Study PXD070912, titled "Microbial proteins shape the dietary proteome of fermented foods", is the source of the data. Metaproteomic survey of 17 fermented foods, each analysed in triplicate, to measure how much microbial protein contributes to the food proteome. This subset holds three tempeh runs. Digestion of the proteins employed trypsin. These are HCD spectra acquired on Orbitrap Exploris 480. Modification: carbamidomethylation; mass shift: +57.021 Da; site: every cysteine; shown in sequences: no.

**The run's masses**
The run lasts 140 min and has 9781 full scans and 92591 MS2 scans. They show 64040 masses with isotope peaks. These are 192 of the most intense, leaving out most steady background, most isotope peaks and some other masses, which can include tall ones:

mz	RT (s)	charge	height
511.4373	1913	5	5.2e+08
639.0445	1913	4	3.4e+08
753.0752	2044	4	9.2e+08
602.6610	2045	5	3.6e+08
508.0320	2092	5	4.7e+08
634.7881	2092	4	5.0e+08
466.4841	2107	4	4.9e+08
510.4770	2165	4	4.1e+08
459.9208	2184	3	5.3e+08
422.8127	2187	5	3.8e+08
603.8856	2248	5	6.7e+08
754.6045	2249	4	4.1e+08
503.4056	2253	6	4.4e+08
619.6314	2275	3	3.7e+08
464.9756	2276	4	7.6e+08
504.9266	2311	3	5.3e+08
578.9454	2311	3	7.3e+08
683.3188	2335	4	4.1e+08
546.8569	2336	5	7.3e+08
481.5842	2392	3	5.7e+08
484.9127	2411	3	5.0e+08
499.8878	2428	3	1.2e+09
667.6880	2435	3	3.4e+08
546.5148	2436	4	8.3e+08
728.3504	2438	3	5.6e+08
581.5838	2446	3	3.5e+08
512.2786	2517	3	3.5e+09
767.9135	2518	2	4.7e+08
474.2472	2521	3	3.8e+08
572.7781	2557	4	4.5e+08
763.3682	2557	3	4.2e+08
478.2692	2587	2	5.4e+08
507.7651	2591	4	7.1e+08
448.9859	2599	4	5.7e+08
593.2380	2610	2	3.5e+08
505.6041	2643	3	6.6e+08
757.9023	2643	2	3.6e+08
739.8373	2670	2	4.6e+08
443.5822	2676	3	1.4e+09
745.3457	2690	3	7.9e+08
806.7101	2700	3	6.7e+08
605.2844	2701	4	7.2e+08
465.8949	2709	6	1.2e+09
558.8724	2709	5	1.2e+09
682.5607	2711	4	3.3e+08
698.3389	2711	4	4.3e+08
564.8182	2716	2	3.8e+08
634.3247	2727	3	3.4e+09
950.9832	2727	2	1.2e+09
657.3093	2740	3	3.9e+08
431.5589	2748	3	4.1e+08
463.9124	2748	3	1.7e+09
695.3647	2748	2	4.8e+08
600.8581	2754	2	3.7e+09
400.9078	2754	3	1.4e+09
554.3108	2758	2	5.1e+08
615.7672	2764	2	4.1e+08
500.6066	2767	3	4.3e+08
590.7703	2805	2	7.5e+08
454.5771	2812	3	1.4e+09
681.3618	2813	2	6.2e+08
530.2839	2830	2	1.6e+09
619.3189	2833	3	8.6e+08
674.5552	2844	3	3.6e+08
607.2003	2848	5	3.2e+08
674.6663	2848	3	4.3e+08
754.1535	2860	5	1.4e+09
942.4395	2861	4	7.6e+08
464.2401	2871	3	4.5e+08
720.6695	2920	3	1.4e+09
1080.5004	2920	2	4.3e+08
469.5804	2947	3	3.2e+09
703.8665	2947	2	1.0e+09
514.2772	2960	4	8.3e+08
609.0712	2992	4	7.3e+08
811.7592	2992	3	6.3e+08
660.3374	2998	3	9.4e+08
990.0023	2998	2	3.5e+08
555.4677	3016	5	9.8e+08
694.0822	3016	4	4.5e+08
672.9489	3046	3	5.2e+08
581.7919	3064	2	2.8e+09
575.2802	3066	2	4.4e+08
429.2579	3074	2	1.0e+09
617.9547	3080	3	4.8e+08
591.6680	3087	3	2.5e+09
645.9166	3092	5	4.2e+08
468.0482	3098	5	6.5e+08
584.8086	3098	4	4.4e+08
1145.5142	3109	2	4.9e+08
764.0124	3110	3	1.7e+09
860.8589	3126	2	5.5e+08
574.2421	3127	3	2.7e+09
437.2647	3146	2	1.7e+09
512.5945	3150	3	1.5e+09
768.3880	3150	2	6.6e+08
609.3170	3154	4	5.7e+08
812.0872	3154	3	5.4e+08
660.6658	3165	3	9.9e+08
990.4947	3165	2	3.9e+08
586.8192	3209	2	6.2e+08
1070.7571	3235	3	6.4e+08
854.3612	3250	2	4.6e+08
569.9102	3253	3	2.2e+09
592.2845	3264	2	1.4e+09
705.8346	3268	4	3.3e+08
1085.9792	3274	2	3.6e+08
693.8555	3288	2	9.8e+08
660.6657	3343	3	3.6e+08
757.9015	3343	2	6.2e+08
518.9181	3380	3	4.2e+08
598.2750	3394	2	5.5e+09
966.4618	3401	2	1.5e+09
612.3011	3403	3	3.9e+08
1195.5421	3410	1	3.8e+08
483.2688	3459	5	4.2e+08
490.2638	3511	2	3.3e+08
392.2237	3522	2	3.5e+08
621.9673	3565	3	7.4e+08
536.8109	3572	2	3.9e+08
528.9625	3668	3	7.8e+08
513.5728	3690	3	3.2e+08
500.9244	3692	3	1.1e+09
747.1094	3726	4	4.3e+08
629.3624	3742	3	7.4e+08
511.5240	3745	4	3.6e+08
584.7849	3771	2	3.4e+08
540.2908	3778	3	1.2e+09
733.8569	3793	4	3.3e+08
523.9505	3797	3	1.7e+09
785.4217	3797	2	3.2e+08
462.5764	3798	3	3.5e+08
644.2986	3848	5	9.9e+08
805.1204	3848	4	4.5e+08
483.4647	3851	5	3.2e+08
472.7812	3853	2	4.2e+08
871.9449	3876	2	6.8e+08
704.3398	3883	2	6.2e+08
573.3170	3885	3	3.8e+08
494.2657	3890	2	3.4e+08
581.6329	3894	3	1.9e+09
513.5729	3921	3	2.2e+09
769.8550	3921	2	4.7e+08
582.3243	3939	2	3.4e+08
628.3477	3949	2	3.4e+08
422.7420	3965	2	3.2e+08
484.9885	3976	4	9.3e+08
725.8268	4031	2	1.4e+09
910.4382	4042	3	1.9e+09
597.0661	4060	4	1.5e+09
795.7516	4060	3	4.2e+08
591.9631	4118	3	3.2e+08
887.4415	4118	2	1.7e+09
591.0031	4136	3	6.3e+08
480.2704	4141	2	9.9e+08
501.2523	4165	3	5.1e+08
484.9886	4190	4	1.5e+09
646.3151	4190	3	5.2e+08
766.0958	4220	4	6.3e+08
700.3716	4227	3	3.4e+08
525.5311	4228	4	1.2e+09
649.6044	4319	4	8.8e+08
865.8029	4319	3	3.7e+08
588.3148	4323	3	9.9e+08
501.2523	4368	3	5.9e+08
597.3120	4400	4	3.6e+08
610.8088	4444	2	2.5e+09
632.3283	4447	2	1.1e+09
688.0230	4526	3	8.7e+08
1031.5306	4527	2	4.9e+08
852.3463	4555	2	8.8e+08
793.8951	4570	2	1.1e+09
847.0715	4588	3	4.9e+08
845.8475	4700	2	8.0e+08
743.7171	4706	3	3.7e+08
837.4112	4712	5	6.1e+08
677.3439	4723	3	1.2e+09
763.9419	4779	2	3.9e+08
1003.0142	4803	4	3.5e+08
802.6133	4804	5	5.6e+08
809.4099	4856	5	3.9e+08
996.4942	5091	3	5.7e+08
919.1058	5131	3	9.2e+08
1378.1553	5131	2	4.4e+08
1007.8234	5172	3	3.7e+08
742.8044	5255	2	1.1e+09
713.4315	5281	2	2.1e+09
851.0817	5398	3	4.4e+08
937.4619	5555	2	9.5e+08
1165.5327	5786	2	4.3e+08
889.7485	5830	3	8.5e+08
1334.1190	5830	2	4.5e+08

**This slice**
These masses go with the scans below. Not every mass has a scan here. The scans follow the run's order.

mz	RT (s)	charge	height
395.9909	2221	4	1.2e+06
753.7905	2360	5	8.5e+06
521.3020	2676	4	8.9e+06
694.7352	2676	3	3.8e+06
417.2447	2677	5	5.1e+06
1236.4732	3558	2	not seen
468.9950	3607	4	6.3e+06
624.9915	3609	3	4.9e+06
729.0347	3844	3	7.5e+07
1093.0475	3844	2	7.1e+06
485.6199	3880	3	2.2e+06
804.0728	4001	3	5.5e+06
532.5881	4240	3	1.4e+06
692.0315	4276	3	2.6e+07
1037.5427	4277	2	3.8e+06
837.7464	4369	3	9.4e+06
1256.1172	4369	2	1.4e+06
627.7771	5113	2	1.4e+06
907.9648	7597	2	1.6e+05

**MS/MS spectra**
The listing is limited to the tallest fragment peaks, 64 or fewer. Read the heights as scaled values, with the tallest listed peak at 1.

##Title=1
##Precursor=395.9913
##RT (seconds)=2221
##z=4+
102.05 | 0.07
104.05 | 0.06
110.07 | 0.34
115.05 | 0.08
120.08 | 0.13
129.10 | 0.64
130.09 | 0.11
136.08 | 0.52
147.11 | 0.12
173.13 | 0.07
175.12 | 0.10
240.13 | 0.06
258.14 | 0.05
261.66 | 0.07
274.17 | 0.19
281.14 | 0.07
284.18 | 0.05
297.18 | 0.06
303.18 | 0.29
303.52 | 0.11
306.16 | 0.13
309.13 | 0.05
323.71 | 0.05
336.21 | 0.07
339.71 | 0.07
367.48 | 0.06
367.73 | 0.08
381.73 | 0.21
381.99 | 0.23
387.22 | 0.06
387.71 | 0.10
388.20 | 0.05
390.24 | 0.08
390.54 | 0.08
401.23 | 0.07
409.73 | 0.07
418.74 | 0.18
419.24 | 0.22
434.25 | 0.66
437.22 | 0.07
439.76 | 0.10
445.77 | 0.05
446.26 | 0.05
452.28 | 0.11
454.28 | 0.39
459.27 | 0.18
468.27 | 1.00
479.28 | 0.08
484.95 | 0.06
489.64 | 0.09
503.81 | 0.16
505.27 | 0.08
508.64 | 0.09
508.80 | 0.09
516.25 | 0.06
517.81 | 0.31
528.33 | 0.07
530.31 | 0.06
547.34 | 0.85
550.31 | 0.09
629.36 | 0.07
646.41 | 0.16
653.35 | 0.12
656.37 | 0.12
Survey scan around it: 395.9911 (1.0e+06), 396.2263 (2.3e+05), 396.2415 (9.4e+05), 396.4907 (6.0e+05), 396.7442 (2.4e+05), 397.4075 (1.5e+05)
Peptide call: GGGHKIKGTVVLMRK (confident)
Fragment matches:
imm(M): 104.05
imm(H): 110.07
b2: 115.05
y1-H2O: 129.10
y1-NH3: 130.09
y1: 147.11
GTV-H2O internal: 240.13
GTV internal: 258.14
y4 2+: 274.17
a4: 281.14
b4: 309.13
y5 2+: 323.71
b7 2+: 339.71
y13 4+: 367.48
y13 4+ M+1: 367.73
y14 4+: 381.73
y14 4+ M+1: 381.99
b9-H2O 2+: 409.73
b9 2+: 418.74
y3: 434.25
b5: 437.22
y8 2+: 452.28
b10-H2O 2+: 459.27
b10 2+: 468.27
y13 3+: 489.64
y14 3+: 508.64
b11-H2O 2+: 508.80
b11 2+: 517.81
y4-NH3: 530.31
y4: 547.34
b6: 550.31

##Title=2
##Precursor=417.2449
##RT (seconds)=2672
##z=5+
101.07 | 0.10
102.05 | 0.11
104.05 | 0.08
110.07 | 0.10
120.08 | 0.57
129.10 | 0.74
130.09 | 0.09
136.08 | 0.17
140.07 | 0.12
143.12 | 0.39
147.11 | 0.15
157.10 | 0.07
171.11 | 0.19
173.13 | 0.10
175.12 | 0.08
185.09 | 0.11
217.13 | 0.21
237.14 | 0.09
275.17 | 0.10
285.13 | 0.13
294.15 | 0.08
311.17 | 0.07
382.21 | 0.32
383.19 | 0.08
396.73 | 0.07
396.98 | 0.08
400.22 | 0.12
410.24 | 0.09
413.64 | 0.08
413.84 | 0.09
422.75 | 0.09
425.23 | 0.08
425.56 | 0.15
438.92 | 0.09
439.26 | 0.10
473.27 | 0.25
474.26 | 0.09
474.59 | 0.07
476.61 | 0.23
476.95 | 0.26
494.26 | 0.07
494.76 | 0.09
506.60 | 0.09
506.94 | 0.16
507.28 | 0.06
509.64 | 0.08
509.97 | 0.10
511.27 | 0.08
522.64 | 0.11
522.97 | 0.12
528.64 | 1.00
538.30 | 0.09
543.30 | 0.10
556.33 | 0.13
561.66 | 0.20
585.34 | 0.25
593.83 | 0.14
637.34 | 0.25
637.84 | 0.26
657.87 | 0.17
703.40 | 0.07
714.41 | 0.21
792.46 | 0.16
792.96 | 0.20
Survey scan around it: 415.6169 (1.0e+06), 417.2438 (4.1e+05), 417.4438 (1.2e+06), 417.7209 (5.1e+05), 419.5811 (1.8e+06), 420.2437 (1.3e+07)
Peptide call: QTVAVGVIKNVEKKDPTGAK (confident)
Fragment matches:
a1: 101.07
imm(E): 102.05
y1-H2O: 129.10
y1-NH3: 130.09
VA-CO internal: 143.12
y1: 147.11
VG internal: 157.10
VA internal: 171.11
y5 2+: 237.14
y3: 275.17
b3-H2O: 311.17
b4-H2O: 382.21
b4-NH3: 383.19
b4: 400.22
parent-H2O 5+: 413.64
parent-NH3 5+: 413.84
y8 2+: 422.75
y12 3+: 438.92
y5: 473.27
y13 3+: 476.61
y13 3+ M+1: 476.95
y14 3+: 509.64
y14 3+ M+1: 509.97
y15 3+: 528.64
b6-H2O: 538.30
y16 3+: 561.66
y17 3+: 585.34
y11 2+: 593.83
y12 2+: 657.87
y13 2+: 714.41
y15 2+: 792.46
y15 2+ M+1: 792.96

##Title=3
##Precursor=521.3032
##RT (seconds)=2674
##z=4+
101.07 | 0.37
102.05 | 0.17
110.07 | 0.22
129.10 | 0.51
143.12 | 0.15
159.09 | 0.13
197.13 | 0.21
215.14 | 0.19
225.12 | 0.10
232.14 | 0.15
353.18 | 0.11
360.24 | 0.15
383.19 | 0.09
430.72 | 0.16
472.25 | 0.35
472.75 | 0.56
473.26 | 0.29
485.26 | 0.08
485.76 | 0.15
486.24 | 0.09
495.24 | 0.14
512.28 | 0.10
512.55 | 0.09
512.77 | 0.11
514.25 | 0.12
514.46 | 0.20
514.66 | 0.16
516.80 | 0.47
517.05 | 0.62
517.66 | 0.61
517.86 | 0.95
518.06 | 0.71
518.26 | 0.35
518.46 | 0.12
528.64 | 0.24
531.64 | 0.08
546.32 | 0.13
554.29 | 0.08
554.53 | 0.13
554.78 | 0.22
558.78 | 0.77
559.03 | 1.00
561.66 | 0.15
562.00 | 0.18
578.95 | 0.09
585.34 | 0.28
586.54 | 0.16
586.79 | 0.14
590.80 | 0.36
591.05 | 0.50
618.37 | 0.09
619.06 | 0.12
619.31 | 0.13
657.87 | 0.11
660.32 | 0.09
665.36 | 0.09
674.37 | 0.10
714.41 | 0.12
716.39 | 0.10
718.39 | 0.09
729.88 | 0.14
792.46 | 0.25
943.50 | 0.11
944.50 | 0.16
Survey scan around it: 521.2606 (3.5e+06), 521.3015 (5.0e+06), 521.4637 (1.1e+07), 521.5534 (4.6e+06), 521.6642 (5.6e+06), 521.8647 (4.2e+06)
Same neutral mass as scan 2, at another charge and at about the same time. The peaks in common include that scan's y12 2+, y13 2+, y15 2+, y15 3+, y16 3+ and y17 3+.
Peptide call: QTVAVGVIKNVEKKDPTGAK (fairly confident)
Fragment matches:
a1: 101.07
imm(E): 102.05
y1-H2O: 129.10
b4-NH3: 383.19
parent-H2O 4+: 516.80
parent-NH3 4+: 517.05
y15 3+: 528.64
y16 3+: 561.66
y16 3+ M+1: 562.00
y17 3+: 585.34
y18 3+: 618.37
y12 2+: 657.87
y13 2+: 714.41
y7: 716.39
y15 2+: 792.46

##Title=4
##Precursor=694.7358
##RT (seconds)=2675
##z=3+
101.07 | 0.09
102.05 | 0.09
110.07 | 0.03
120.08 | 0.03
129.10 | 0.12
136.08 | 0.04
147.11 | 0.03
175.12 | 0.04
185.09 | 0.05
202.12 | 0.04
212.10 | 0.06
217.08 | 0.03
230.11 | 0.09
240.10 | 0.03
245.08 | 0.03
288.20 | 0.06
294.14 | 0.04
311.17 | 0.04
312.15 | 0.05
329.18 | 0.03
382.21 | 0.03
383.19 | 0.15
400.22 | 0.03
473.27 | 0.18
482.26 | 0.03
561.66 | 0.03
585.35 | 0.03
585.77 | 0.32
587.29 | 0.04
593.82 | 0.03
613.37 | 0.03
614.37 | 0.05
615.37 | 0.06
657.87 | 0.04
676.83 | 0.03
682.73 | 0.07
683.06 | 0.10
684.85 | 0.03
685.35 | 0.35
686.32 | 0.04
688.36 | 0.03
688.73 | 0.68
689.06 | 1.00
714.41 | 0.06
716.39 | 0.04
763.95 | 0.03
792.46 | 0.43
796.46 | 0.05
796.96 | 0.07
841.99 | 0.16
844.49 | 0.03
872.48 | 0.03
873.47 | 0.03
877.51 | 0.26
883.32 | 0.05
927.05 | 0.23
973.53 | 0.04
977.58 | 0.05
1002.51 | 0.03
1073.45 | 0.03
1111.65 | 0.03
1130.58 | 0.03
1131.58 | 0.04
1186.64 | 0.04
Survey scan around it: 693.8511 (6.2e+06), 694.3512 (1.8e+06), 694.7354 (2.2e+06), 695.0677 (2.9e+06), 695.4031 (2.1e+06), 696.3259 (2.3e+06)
The same neutral mass as scan 3, at another charge and at about the same time. Recurring here: scan 3's y7, y12 2+, y13 2+, y15 2+ and y17 3+.
Peptide call: QTVAVGVIKNVEKKDPTGAK (confident)
Fragment matches:
a1: 101.07
imm(E): 102.05
y1-H2O: 129.10
y1: 147.11
a2: 202.12
b2-H2O: 212.10
b2: 230.11
b3-H2O: 311.17
b3-NH3: 312.15
b3: 329.18
b4-H2O: 382.21
b4-NH3: 383.19
b4: 400.22
y5: 473.27
b5-NH3: 482.26
y17 3+: 585.35
y11 2+: 593.82
y12 2+: 657.87
parent-H2O 3+: 688.73
parent-NH3 3+: 689.06
y13 2+: 714.41
y7: 716.39
y14 2+: 763.95
y15 2+: 792.46
b15-H2O 2+: 796.46
b15-NH3 2+: 796.96
y16 2+: 841.99
y8: 844.49
y17 2+: 877.51
y18 2+: 927.05
y9: 973.53
y19 2+: 977.58
y11: 1186.64

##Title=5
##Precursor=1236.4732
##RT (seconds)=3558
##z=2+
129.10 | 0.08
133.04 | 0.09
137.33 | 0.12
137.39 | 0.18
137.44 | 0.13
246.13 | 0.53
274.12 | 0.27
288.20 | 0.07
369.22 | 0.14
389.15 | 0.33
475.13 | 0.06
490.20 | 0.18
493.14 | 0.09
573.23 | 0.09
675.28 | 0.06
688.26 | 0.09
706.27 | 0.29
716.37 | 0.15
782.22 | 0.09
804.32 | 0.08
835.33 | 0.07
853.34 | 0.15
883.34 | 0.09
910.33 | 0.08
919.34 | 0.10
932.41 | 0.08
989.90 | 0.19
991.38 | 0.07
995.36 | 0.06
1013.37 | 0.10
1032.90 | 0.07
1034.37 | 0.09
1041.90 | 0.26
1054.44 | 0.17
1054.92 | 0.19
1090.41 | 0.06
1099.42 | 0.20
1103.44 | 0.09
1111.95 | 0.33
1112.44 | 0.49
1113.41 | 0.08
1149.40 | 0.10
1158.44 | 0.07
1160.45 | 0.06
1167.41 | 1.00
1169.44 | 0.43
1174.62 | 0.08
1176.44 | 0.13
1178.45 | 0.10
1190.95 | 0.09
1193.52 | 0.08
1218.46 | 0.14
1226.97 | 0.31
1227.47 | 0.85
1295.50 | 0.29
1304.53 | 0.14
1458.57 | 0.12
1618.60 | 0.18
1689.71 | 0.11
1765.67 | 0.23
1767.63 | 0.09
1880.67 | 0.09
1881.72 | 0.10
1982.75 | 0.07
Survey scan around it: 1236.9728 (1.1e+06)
Peptide call: none found
A peptide near this m/z would explain some peaks: CLDTTDFCYKPCKSSDEDDD [z=2] - b2 274.12, b3 389.15, b4 490.20, y4 493.14, b6 706.27, b7 853.34, y8 910.33, b8 1013.37, y10 1167.41, b9 1176.44, y11 1295.50, b10 1304.53, y12 1458.57, y13 1618.60, b13 1689.71, y14 1765.67

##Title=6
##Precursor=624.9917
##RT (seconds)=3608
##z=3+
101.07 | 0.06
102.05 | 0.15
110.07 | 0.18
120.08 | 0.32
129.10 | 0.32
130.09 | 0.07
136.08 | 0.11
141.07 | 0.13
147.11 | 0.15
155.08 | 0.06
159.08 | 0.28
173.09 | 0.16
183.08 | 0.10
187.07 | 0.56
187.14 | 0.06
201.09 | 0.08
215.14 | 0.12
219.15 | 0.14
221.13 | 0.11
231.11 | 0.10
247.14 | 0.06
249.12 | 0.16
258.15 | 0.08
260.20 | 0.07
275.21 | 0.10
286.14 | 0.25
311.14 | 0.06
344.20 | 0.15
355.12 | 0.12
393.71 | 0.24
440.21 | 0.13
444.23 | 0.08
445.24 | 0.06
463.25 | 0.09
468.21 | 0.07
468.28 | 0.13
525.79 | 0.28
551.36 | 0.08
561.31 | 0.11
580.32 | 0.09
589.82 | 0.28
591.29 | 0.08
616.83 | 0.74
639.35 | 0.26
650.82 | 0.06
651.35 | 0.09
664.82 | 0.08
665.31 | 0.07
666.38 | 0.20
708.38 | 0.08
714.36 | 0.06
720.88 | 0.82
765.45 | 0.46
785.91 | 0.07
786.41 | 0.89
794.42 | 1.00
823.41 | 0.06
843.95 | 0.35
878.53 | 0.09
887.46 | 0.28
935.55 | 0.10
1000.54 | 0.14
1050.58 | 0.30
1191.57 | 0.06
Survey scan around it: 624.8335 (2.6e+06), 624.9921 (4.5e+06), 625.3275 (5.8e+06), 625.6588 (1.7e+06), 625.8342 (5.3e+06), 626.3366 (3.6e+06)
Peptide call: GEVFYVPRDENLGHLK (fairly confident)
Fragment matches:
imm(E): 102.05
imm(H): 110.07
imm(F): 120.08
y1-H2O: 129.10
y1-NH3: 130.09
imm(Y): 136.08
y1: 147.11
a2: 159.08
b2: 187.07
a3: 258.15
y2: 260.20
b3: 286.14
y10 2+: 589.82
y11 2+: 639.35
y12 2+: 720.88
y13 2+: 794.42
y14 2+: 843.95

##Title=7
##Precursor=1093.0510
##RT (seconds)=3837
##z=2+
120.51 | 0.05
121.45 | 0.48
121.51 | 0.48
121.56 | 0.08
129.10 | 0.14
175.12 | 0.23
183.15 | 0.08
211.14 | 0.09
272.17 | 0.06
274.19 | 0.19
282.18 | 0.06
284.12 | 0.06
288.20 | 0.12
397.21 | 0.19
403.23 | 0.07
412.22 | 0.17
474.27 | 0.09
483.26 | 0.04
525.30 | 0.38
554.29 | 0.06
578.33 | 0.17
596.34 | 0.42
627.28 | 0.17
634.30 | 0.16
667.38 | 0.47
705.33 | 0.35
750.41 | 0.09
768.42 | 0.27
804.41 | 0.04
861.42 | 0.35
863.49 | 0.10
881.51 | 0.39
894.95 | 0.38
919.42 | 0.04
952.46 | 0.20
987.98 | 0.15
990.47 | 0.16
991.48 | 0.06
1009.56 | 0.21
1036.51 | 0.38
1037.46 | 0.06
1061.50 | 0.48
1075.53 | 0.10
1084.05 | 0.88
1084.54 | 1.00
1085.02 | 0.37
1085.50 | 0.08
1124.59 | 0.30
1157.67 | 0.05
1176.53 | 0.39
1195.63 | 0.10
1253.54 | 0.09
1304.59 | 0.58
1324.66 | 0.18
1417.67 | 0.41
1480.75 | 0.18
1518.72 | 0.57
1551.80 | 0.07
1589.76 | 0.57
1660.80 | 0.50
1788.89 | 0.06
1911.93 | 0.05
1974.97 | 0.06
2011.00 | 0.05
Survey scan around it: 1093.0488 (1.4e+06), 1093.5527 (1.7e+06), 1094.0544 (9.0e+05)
Peptide call: LPADKAATLQDAEGVACAEVR (confident)
Fragment matches:
y1: 175.12
a2: 183.15
b2: 211.14
y2: 274.19
b3: 282.18
PAD internal: 284.12
b4: 397.21
y3: 403.23
PADK internal: 412.22
y4: 474.27
PADKA internal: 483.26
b5: 525.30
PADKAA internal: 554.29
b6-H2O: 578.33
b6: 596.34
y5: 634.30
b7: 667.38
y6: 705.33
b8-H2O: 750.41
b8: 768.42
y7: 804.41
y8: 861.42
b9-H2O: 863.49
b9: 881.51
y17 2+: 894.95
y18 2+: 952.46
y19 2+: 987.98
y9: 990.47
b10: 1009.56
y20 2+: 1036.51
y10: 1061.50
parent-H2O 2+: 1084.05
parent-NH3 2+: 1084.54
b11: 1124.59
y11: 1176.53
b12: 1195.63
y12: 1304.59
b13: 1324.66
y13: 1417.67
b15: 1480.75
y14: 1518.72
b16: 1551.80
y15: 1589.76
y16: 1660.80
y17: 1788.89
y19: 1974.97
b20: 2011.00

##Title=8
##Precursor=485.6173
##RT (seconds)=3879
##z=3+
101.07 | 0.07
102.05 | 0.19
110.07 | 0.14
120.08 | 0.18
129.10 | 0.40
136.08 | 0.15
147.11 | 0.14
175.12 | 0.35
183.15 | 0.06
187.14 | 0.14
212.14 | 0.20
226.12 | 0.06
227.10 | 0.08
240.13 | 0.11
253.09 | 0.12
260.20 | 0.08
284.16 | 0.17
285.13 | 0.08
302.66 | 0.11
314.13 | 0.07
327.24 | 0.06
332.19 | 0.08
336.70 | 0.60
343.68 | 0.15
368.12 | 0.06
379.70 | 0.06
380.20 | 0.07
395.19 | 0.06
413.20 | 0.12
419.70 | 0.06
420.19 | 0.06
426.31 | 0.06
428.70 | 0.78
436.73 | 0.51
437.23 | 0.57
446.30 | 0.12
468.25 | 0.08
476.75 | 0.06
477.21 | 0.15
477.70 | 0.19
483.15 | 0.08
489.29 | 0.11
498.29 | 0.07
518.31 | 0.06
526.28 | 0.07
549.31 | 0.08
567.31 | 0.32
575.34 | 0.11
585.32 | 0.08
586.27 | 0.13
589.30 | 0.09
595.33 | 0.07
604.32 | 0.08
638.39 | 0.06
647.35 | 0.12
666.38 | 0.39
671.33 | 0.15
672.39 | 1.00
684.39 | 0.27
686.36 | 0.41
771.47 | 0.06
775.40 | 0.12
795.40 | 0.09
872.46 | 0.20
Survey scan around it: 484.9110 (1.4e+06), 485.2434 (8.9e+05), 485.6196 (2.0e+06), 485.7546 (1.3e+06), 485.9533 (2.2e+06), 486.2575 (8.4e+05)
Peptide call: EEVKVVVPESVLK (confident)
Fragment matches:
a1: 102.05
y1-H2O: 129.10
y1: 147.11
y2: 260.20
b5-H2O 2+: 284.16
PES internal: 314.13
VKV internal: 327.24
y6 2+: 336.70
VPES internal: 413.20
VKVV internal: 426.31
y4: 446.30
b4-H2O: 468.25
b5-H2O: 567.31
y5: 575.34
b5: 585.32
b6-H2O: 666.38
y6: 672.39
b6: 684.39
y7: 771.47

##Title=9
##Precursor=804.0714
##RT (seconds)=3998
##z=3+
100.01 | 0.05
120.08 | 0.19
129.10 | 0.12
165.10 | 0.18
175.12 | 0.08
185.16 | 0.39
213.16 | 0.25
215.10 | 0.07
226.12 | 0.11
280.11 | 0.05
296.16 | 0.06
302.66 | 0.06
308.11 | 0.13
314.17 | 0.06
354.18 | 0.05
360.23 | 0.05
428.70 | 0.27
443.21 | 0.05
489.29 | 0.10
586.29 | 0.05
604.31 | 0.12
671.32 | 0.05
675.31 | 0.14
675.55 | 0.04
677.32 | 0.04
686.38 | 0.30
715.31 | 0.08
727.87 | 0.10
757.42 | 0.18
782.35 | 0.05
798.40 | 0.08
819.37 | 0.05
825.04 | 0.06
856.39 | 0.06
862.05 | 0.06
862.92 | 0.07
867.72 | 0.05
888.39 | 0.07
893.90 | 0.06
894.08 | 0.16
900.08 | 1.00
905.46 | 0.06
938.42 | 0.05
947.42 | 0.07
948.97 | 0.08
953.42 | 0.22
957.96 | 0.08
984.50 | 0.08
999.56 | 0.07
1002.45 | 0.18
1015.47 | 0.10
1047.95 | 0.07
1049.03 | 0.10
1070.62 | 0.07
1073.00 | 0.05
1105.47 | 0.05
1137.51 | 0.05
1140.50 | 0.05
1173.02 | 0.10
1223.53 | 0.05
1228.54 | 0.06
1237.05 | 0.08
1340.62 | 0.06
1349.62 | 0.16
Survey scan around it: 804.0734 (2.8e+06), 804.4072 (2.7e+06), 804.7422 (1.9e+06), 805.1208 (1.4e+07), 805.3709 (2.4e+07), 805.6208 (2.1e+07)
Peptide call: [+42.0106]-ATVEASHEAMATVANKAPITAER (confident)
Fragment matches:
y1: 175.12
b2: 215.10
b3-H2O: 296.16
b3: 314.17
y6: 686.38
y7: 757.42
parent-NH3 3+: 798.40
b17 2+: 862.92
y17 2+: 905.46
b9: 938.42
y18 2+: 948.97
y19 2+: 984.50
y9: 999.56
y20 2+: 1049.03
b11: 1140.50
b12-H2O: 1223.53
b13: 1340.62

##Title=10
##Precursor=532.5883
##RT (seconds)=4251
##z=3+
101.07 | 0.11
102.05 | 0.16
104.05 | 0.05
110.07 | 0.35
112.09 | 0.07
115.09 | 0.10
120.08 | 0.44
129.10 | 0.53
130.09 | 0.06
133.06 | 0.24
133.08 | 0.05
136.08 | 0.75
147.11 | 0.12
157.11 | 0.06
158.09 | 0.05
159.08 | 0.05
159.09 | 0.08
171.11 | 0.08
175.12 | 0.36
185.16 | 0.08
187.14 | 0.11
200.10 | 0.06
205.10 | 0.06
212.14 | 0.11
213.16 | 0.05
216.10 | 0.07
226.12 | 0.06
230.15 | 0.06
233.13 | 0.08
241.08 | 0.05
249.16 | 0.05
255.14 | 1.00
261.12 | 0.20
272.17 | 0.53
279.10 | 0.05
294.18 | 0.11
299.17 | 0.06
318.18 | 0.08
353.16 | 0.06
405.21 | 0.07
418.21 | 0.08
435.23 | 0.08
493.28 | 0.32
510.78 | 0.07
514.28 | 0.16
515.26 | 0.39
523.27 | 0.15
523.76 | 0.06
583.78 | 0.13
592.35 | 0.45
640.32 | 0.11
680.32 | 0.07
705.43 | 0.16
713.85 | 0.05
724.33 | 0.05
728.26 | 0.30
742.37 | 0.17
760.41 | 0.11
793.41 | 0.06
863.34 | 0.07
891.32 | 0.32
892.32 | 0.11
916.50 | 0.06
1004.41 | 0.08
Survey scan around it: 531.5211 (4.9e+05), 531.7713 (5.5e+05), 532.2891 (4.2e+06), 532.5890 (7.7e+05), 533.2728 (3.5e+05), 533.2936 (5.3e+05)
Peptide call: SGHAMEDYLVAQFK (confident)
Fragment matches:
imm(Q): 101.07
imm(E): 102.05
imm(M): 104.05
imm(H): 110.07
imm(F): 120.08
y1-H2O: 129.10
y1-NH3: 130.09
imm(Y): 136.08
y1: 147.11
y2: 294.18
VAQ internal: 299.17
b4: 353.16
y3-NH3: 405.21
y4: 493.28
y5: 592.35
y6: 705.43
b7: 728.26
a8: 863.34
b8: 891.32
b9: 1004.41

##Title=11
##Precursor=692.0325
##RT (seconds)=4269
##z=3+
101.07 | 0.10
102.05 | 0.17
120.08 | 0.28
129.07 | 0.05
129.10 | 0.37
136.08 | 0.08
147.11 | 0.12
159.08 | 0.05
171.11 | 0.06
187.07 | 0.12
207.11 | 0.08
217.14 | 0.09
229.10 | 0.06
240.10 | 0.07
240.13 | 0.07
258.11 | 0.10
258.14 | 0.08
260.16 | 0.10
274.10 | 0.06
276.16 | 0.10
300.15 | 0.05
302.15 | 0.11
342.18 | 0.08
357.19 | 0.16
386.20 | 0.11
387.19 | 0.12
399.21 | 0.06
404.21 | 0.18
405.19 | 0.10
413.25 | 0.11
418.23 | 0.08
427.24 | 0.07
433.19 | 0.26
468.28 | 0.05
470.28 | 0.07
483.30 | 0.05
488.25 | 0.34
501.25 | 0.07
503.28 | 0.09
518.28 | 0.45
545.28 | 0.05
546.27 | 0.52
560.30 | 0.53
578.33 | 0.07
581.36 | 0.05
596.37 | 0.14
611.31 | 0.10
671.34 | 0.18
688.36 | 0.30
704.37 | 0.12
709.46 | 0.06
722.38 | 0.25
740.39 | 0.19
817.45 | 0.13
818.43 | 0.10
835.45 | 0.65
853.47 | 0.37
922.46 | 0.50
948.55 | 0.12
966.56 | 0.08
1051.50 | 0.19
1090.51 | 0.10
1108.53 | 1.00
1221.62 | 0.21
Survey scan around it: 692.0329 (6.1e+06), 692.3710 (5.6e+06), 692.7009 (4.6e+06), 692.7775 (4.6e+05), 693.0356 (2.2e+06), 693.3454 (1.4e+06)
Peptide call: EQKPLGSIIGESFQGVQEK (confident)
Fragment matches:
imm(Q): 101.07
a1: 102.05
imm(F): 120.08
y1-H2O: 129.10
y1: 147.11
GE-CO internal: 159.08
LG internal: 171.11
GE internal: 187.07
b2-H2O: 240.10
b2: 258.11
y2-H2O: 258.14
GES internal: 274.10
IGE internal: 300.15
b3: 386.20
y3-NH3: 387.19
y3: 404.21
b8 2+: 427.24
PLGSI internal: 468.28
y4: 503.28
y5: 560.30
b5-H2O: 578.33
PLGSII internal: 581.36
y11 2+: 611.31
y6-NH3: 671.34
y6: 688.36
b7-H2O: 722.38
b7: 740.39
b8: 853.47
y8: 922.46
b9-H2O: 948.55
b9: 966.56
y9: 1051.50
y10-H2O: 1090.51
y10: 1108.53
y11: 1221.62

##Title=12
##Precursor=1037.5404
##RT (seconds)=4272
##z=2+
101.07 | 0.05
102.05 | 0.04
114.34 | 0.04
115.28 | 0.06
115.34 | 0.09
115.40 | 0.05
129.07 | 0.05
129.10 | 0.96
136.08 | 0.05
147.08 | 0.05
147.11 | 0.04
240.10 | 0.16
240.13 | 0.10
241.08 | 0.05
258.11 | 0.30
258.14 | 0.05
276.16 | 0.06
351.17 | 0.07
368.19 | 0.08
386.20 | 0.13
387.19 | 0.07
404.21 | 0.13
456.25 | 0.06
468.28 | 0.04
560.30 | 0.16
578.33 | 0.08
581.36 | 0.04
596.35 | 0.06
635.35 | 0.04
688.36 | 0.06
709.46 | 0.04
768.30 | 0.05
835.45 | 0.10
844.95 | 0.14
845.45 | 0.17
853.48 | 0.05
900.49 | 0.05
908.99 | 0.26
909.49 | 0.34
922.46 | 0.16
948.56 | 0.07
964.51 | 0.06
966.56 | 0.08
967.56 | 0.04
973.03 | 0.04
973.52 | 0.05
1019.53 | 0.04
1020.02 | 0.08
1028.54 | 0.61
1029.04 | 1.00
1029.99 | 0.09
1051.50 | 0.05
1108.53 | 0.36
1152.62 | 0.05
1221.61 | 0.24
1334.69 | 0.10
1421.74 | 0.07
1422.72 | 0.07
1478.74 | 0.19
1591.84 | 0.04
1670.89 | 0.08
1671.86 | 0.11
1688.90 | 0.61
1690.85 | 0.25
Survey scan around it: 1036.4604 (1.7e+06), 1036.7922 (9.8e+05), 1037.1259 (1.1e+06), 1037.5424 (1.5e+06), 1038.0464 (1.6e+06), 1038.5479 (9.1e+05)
The same neutral mass as scan 11, in a different charge state and at about the same time. Shared peaks include scan 11's y1, y3, y5, y6, y8, y9, y10 and y11.
Peptide call: EQKPLGSIIGESFQGVQEK (confident)
Fragment matches:
imm(Q): 101.07
a1: 102.05
y1-H2O: 129.10
y1: 147.11
b2-H2O: 240.10
b2-NH3: 241.08
b2: 258.11
y2-H2O: 258.14
y2: 276.16
b3-H2O: 368.19
b3: 386.20
y3-NH3: 387.19
y3: 404.21
PLGSI internal: 468.28
y5: 560.30
b5-H2O: 578.33
PLGSII internal: 581.36
b5: 596.35
b6-H2O: 635.35
y6: 688.36
y16 2+: 844.95
y16 2+ M+1: 845.45
b8: 853.48
y17-NH3 2+: 900.49
y17 2+: 908.99
y17 2+ M+1: 909.49
y8: 922.46
b9-H2O: 948.56
b18 2+: 964.51
b9: 966.56
y18 2+: 973.03
parent-H2O 2+: 1028.54
parent-NH3 2+: 1029.04
y9: 1051.50
y10: 1108.53
b11: 1152.62
y11: 1221.61
y12: 1334.69
y13: 1421.74
y14: 1478.74
y15: 1591.84
b16: 1670.89
y16-NH3: 1671.86
y16: 1688.90

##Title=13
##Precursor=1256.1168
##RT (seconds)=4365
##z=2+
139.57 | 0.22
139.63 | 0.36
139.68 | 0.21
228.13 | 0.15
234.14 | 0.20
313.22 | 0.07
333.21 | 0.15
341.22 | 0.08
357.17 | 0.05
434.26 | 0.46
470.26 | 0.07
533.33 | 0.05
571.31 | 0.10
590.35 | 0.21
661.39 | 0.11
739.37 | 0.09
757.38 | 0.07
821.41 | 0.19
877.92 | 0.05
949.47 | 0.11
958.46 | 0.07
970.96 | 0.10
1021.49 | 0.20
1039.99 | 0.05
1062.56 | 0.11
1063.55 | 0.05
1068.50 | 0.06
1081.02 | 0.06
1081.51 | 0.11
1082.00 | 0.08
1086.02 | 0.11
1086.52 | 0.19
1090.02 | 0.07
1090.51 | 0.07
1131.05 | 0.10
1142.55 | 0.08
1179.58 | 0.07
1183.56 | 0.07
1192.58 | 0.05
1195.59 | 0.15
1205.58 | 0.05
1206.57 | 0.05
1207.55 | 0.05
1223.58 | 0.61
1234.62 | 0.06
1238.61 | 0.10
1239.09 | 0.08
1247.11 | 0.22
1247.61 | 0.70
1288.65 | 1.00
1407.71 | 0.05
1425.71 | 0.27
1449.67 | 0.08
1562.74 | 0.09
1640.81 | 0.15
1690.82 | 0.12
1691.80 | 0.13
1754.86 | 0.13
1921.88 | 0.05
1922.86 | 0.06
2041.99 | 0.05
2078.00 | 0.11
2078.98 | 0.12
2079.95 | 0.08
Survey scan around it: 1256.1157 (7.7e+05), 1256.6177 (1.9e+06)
Peptide call: GGLIETWNSQHPELQCAGVTVSK (confident)
Fragment matches:
b3: 228.13
y2: 234.14
a4: 313.22
y3: 333.21
b4: 341.22
y4: 434.26
b5: 470.26
y5: 533.33
b6: 571.31
y6: 590.35
y7: 661.39
b7-H2O: 739.37
b7: 757.38
y8: 821.41
y16 2+: 877.92
y9: 949.47
b9: 958.46
y17 2+: 970.96
y18 2+: 1021.49
y10: 1062.56
b10-H2O: 1068.50
b20-H2O 2+: 1081.02
b20-NH3 2+: 1081.51
y19 2+: 1086.02
b10: 1086.52
b20 2+: 1090.02
b21-NH3 2+: 1131.05
y20 2+: 1142.55
a11: 1195.59
b11-H2O: 1205.58
b11: 1223.58
parent-H2O 2+: 1247.11
parent-NH3 2+: 1247.61
y12: 1288.65
y13-H2O: 1407.71
y13: 1425.71
b13: 1449.67
b14: 1562.74
y15: 1640.81
b15: 1690.82
y16: 1754.86
b17: 1921.88
y18: 2041.99

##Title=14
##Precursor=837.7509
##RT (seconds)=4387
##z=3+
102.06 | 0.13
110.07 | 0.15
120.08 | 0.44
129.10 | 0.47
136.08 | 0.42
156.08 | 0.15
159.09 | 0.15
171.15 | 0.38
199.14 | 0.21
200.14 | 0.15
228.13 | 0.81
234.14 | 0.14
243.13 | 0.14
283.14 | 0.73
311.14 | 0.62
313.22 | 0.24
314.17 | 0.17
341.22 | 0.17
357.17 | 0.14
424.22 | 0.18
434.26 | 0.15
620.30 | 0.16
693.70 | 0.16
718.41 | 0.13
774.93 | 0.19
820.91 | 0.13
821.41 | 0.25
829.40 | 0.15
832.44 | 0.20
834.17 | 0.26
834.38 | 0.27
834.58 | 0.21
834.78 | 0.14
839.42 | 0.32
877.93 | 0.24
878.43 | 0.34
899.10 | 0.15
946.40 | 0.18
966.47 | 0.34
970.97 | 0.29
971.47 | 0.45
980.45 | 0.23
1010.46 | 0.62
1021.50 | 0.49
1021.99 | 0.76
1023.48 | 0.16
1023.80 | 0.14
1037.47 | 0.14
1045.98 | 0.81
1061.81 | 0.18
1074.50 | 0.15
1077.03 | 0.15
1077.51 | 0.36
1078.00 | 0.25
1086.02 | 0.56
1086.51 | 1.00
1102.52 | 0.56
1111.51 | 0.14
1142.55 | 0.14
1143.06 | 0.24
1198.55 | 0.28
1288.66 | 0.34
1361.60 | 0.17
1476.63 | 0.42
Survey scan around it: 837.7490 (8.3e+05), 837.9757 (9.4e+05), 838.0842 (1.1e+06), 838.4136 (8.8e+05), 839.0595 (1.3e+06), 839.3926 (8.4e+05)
Same neutral mass as scan 13, at another charge and at about the same time. Recurring here: that scan's y2, y4, y8, y12, y16 2+, y17 2+, y18 2+ and y20 2+.
Peptide call: GGLIETWNSQHPELQCAGVTVSK (confident)
Fragment matches:
imm(E): 102.06
imm(H): 110.07
y1-H2O: 129.10
imm(W): 159.09
a3: 200.14
b3: 228.13
y2: 234.14
a4: 313.22
b4: 341.22
y4: 434.26
y15 2+: 820.91
y8: 821.41
y16 2+: 877.93
y16 2+ M+1: 878.43
y17 2+: 970.97
y17 2+ M+1: 971.47
y18 2+: 1021.50
y18 2+ M+1: 1021.99
b10: 1086.51
y20 2+: 1142.55
y20 2+ M+1: 1143.06
y12: 1288.66

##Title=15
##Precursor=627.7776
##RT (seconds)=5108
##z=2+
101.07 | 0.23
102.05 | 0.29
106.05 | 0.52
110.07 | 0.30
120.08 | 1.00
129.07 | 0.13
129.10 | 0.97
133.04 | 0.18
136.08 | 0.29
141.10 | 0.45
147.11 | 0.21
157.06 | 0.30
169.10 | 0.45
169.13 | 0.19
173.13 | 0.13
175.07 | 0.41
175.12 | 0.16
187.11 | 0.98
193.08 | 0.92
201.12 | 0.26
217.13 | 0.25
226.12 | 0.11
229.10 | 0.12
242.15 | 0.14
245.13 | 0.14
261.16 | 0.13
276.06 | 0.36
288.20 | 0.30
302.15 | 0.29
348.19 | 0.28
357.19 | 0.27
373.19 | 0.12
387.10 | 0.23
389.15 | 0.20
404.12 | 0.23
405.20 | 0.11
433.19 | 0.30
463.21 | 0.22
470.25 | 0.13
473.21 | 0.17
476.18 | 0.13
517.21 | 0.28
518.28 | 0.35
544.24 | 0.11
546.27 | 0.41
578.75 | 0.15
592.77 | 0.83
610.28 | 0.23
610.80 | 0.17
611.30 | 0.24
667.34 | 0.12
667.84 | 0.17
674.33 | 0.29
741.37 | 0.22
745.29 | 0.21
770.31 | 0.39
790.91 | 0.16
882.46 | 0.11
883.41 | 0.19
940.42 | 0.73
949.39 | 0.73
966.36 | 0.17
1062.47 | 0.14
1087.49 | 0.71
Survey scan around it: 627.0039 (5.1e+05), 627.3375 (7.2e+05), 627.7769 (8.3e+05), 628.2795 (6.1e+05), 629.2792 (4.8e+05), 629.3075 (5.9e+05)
Peptide call: FGPMIQCDLSS (confident)
Fragment matches:
imm(Q): 101.07
y1: 106.05
imm(F): 120.08
imm(C(cam)): 133.04
y2-H2O: 175.07
y2: 193.08
b3: 302.15
MIQ internal: 373.19
CDL internal: 389.15
QCD internal: 404.12
a4: 405.20
b4: 433.19
CDLS internal: 476.18
IQCD internal: 517.21
a5: 518.28
b5: 546.27
b6: 674.33
PMIQCD internal: 745.29
b8: 949.39
b9: 1062.47

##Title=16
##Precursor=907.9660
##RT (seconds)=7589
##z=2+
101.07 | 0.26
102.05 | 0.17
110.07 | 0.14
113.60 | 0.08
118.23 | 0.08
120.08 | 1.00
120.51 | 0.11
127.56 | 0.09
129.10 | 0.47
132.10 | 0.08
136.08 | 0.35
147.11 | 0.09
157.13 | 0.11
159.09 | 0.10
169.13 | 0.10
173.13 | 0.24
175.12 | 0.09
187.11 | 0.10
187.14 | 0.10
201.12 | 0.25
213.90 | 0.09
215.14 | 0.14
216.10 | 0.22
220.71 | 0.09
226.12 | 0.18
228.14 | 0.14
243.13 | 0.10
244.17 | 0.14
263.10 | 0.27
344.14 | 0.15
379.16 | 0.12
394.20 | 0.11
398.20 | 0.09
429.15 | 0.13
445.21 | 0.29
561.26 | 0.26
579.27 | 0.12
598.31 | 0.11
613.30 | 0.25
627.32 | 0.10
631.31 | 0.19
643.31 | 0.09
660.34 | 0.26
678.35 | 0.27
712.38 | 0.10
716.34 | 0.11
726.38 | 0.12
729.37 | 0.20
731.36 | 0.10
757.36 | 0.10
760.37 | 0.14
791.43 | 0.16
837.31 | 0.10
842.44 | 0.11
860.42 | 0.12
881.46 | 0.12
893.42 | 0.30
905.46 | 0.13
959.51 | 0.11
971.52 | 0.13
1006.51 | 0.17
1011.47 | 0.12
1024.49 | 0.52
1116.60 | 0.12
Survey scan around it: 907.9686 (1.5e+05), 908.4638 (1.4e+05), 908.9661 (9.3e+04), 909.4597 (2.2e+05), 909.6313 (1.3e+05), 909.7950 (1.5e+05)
Peptide call: SLSQYVLPAFESVFDL (fairly confident)
Fragment matches:
imm(Q): 101.07
imm(E): 102.05
imm(F): 120.08
y1: 132.10
imm(Y): 136.08
a2: 173.13
b2: 201.12
SQY internal: 379.16
y3: 394.20
b4-H2O: 398.20
PAFE internal: 445.21
b5-H2O: 561.26
b5: 579.27
PAFESV internal: 631.31
b6-H2O: 660.34
b6: 678.35
b7: 791.43
b9: 959.51
y9-H2O: 1006.51
y9: 1024.49

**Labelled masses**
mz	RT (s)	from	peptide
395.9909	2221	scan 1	GGGHKIKGTVVLMRK
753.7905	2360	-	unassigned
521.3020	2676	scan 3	QTVAVGVIKNVEKKDPTGAK
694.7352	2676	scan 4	QTVAVGVIKNVEKKDPTGAK
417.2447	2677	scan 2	QTVAVGVIKNVEKKDPTGAK
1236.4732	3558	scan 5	unassigned
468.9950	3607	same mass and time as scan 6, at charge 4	GEVFYVPRDENLGHLK
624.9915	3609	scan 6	GEVFYVPRDENLGHLK
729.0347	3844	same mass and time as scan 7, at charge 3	LPADKAATLQDAEGVACAEVR
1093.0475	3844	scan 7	LPADKAATLQDAEGVACAEVR
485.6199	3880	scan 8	EEVKVVVPESVLK
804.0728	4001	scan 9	[+42.0106]-ATVEASHEAMATVANKAPITAER
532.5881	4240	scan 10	SGHAMEDYLVAQFK
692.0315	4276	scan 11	EQKPLGSIIGESFQGVQEK
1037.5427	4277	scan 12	EQKPLGSIIGESFQGVQEK
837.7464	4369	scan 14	GGLIETWNSQHPELQCAGVTVSK
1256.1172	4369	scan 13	GGLIETWNSQHPELQCAGVTVSK
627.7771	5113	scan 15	FGPMIQCDLSS
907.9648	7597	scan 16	SLSQYVLPAFESVFDL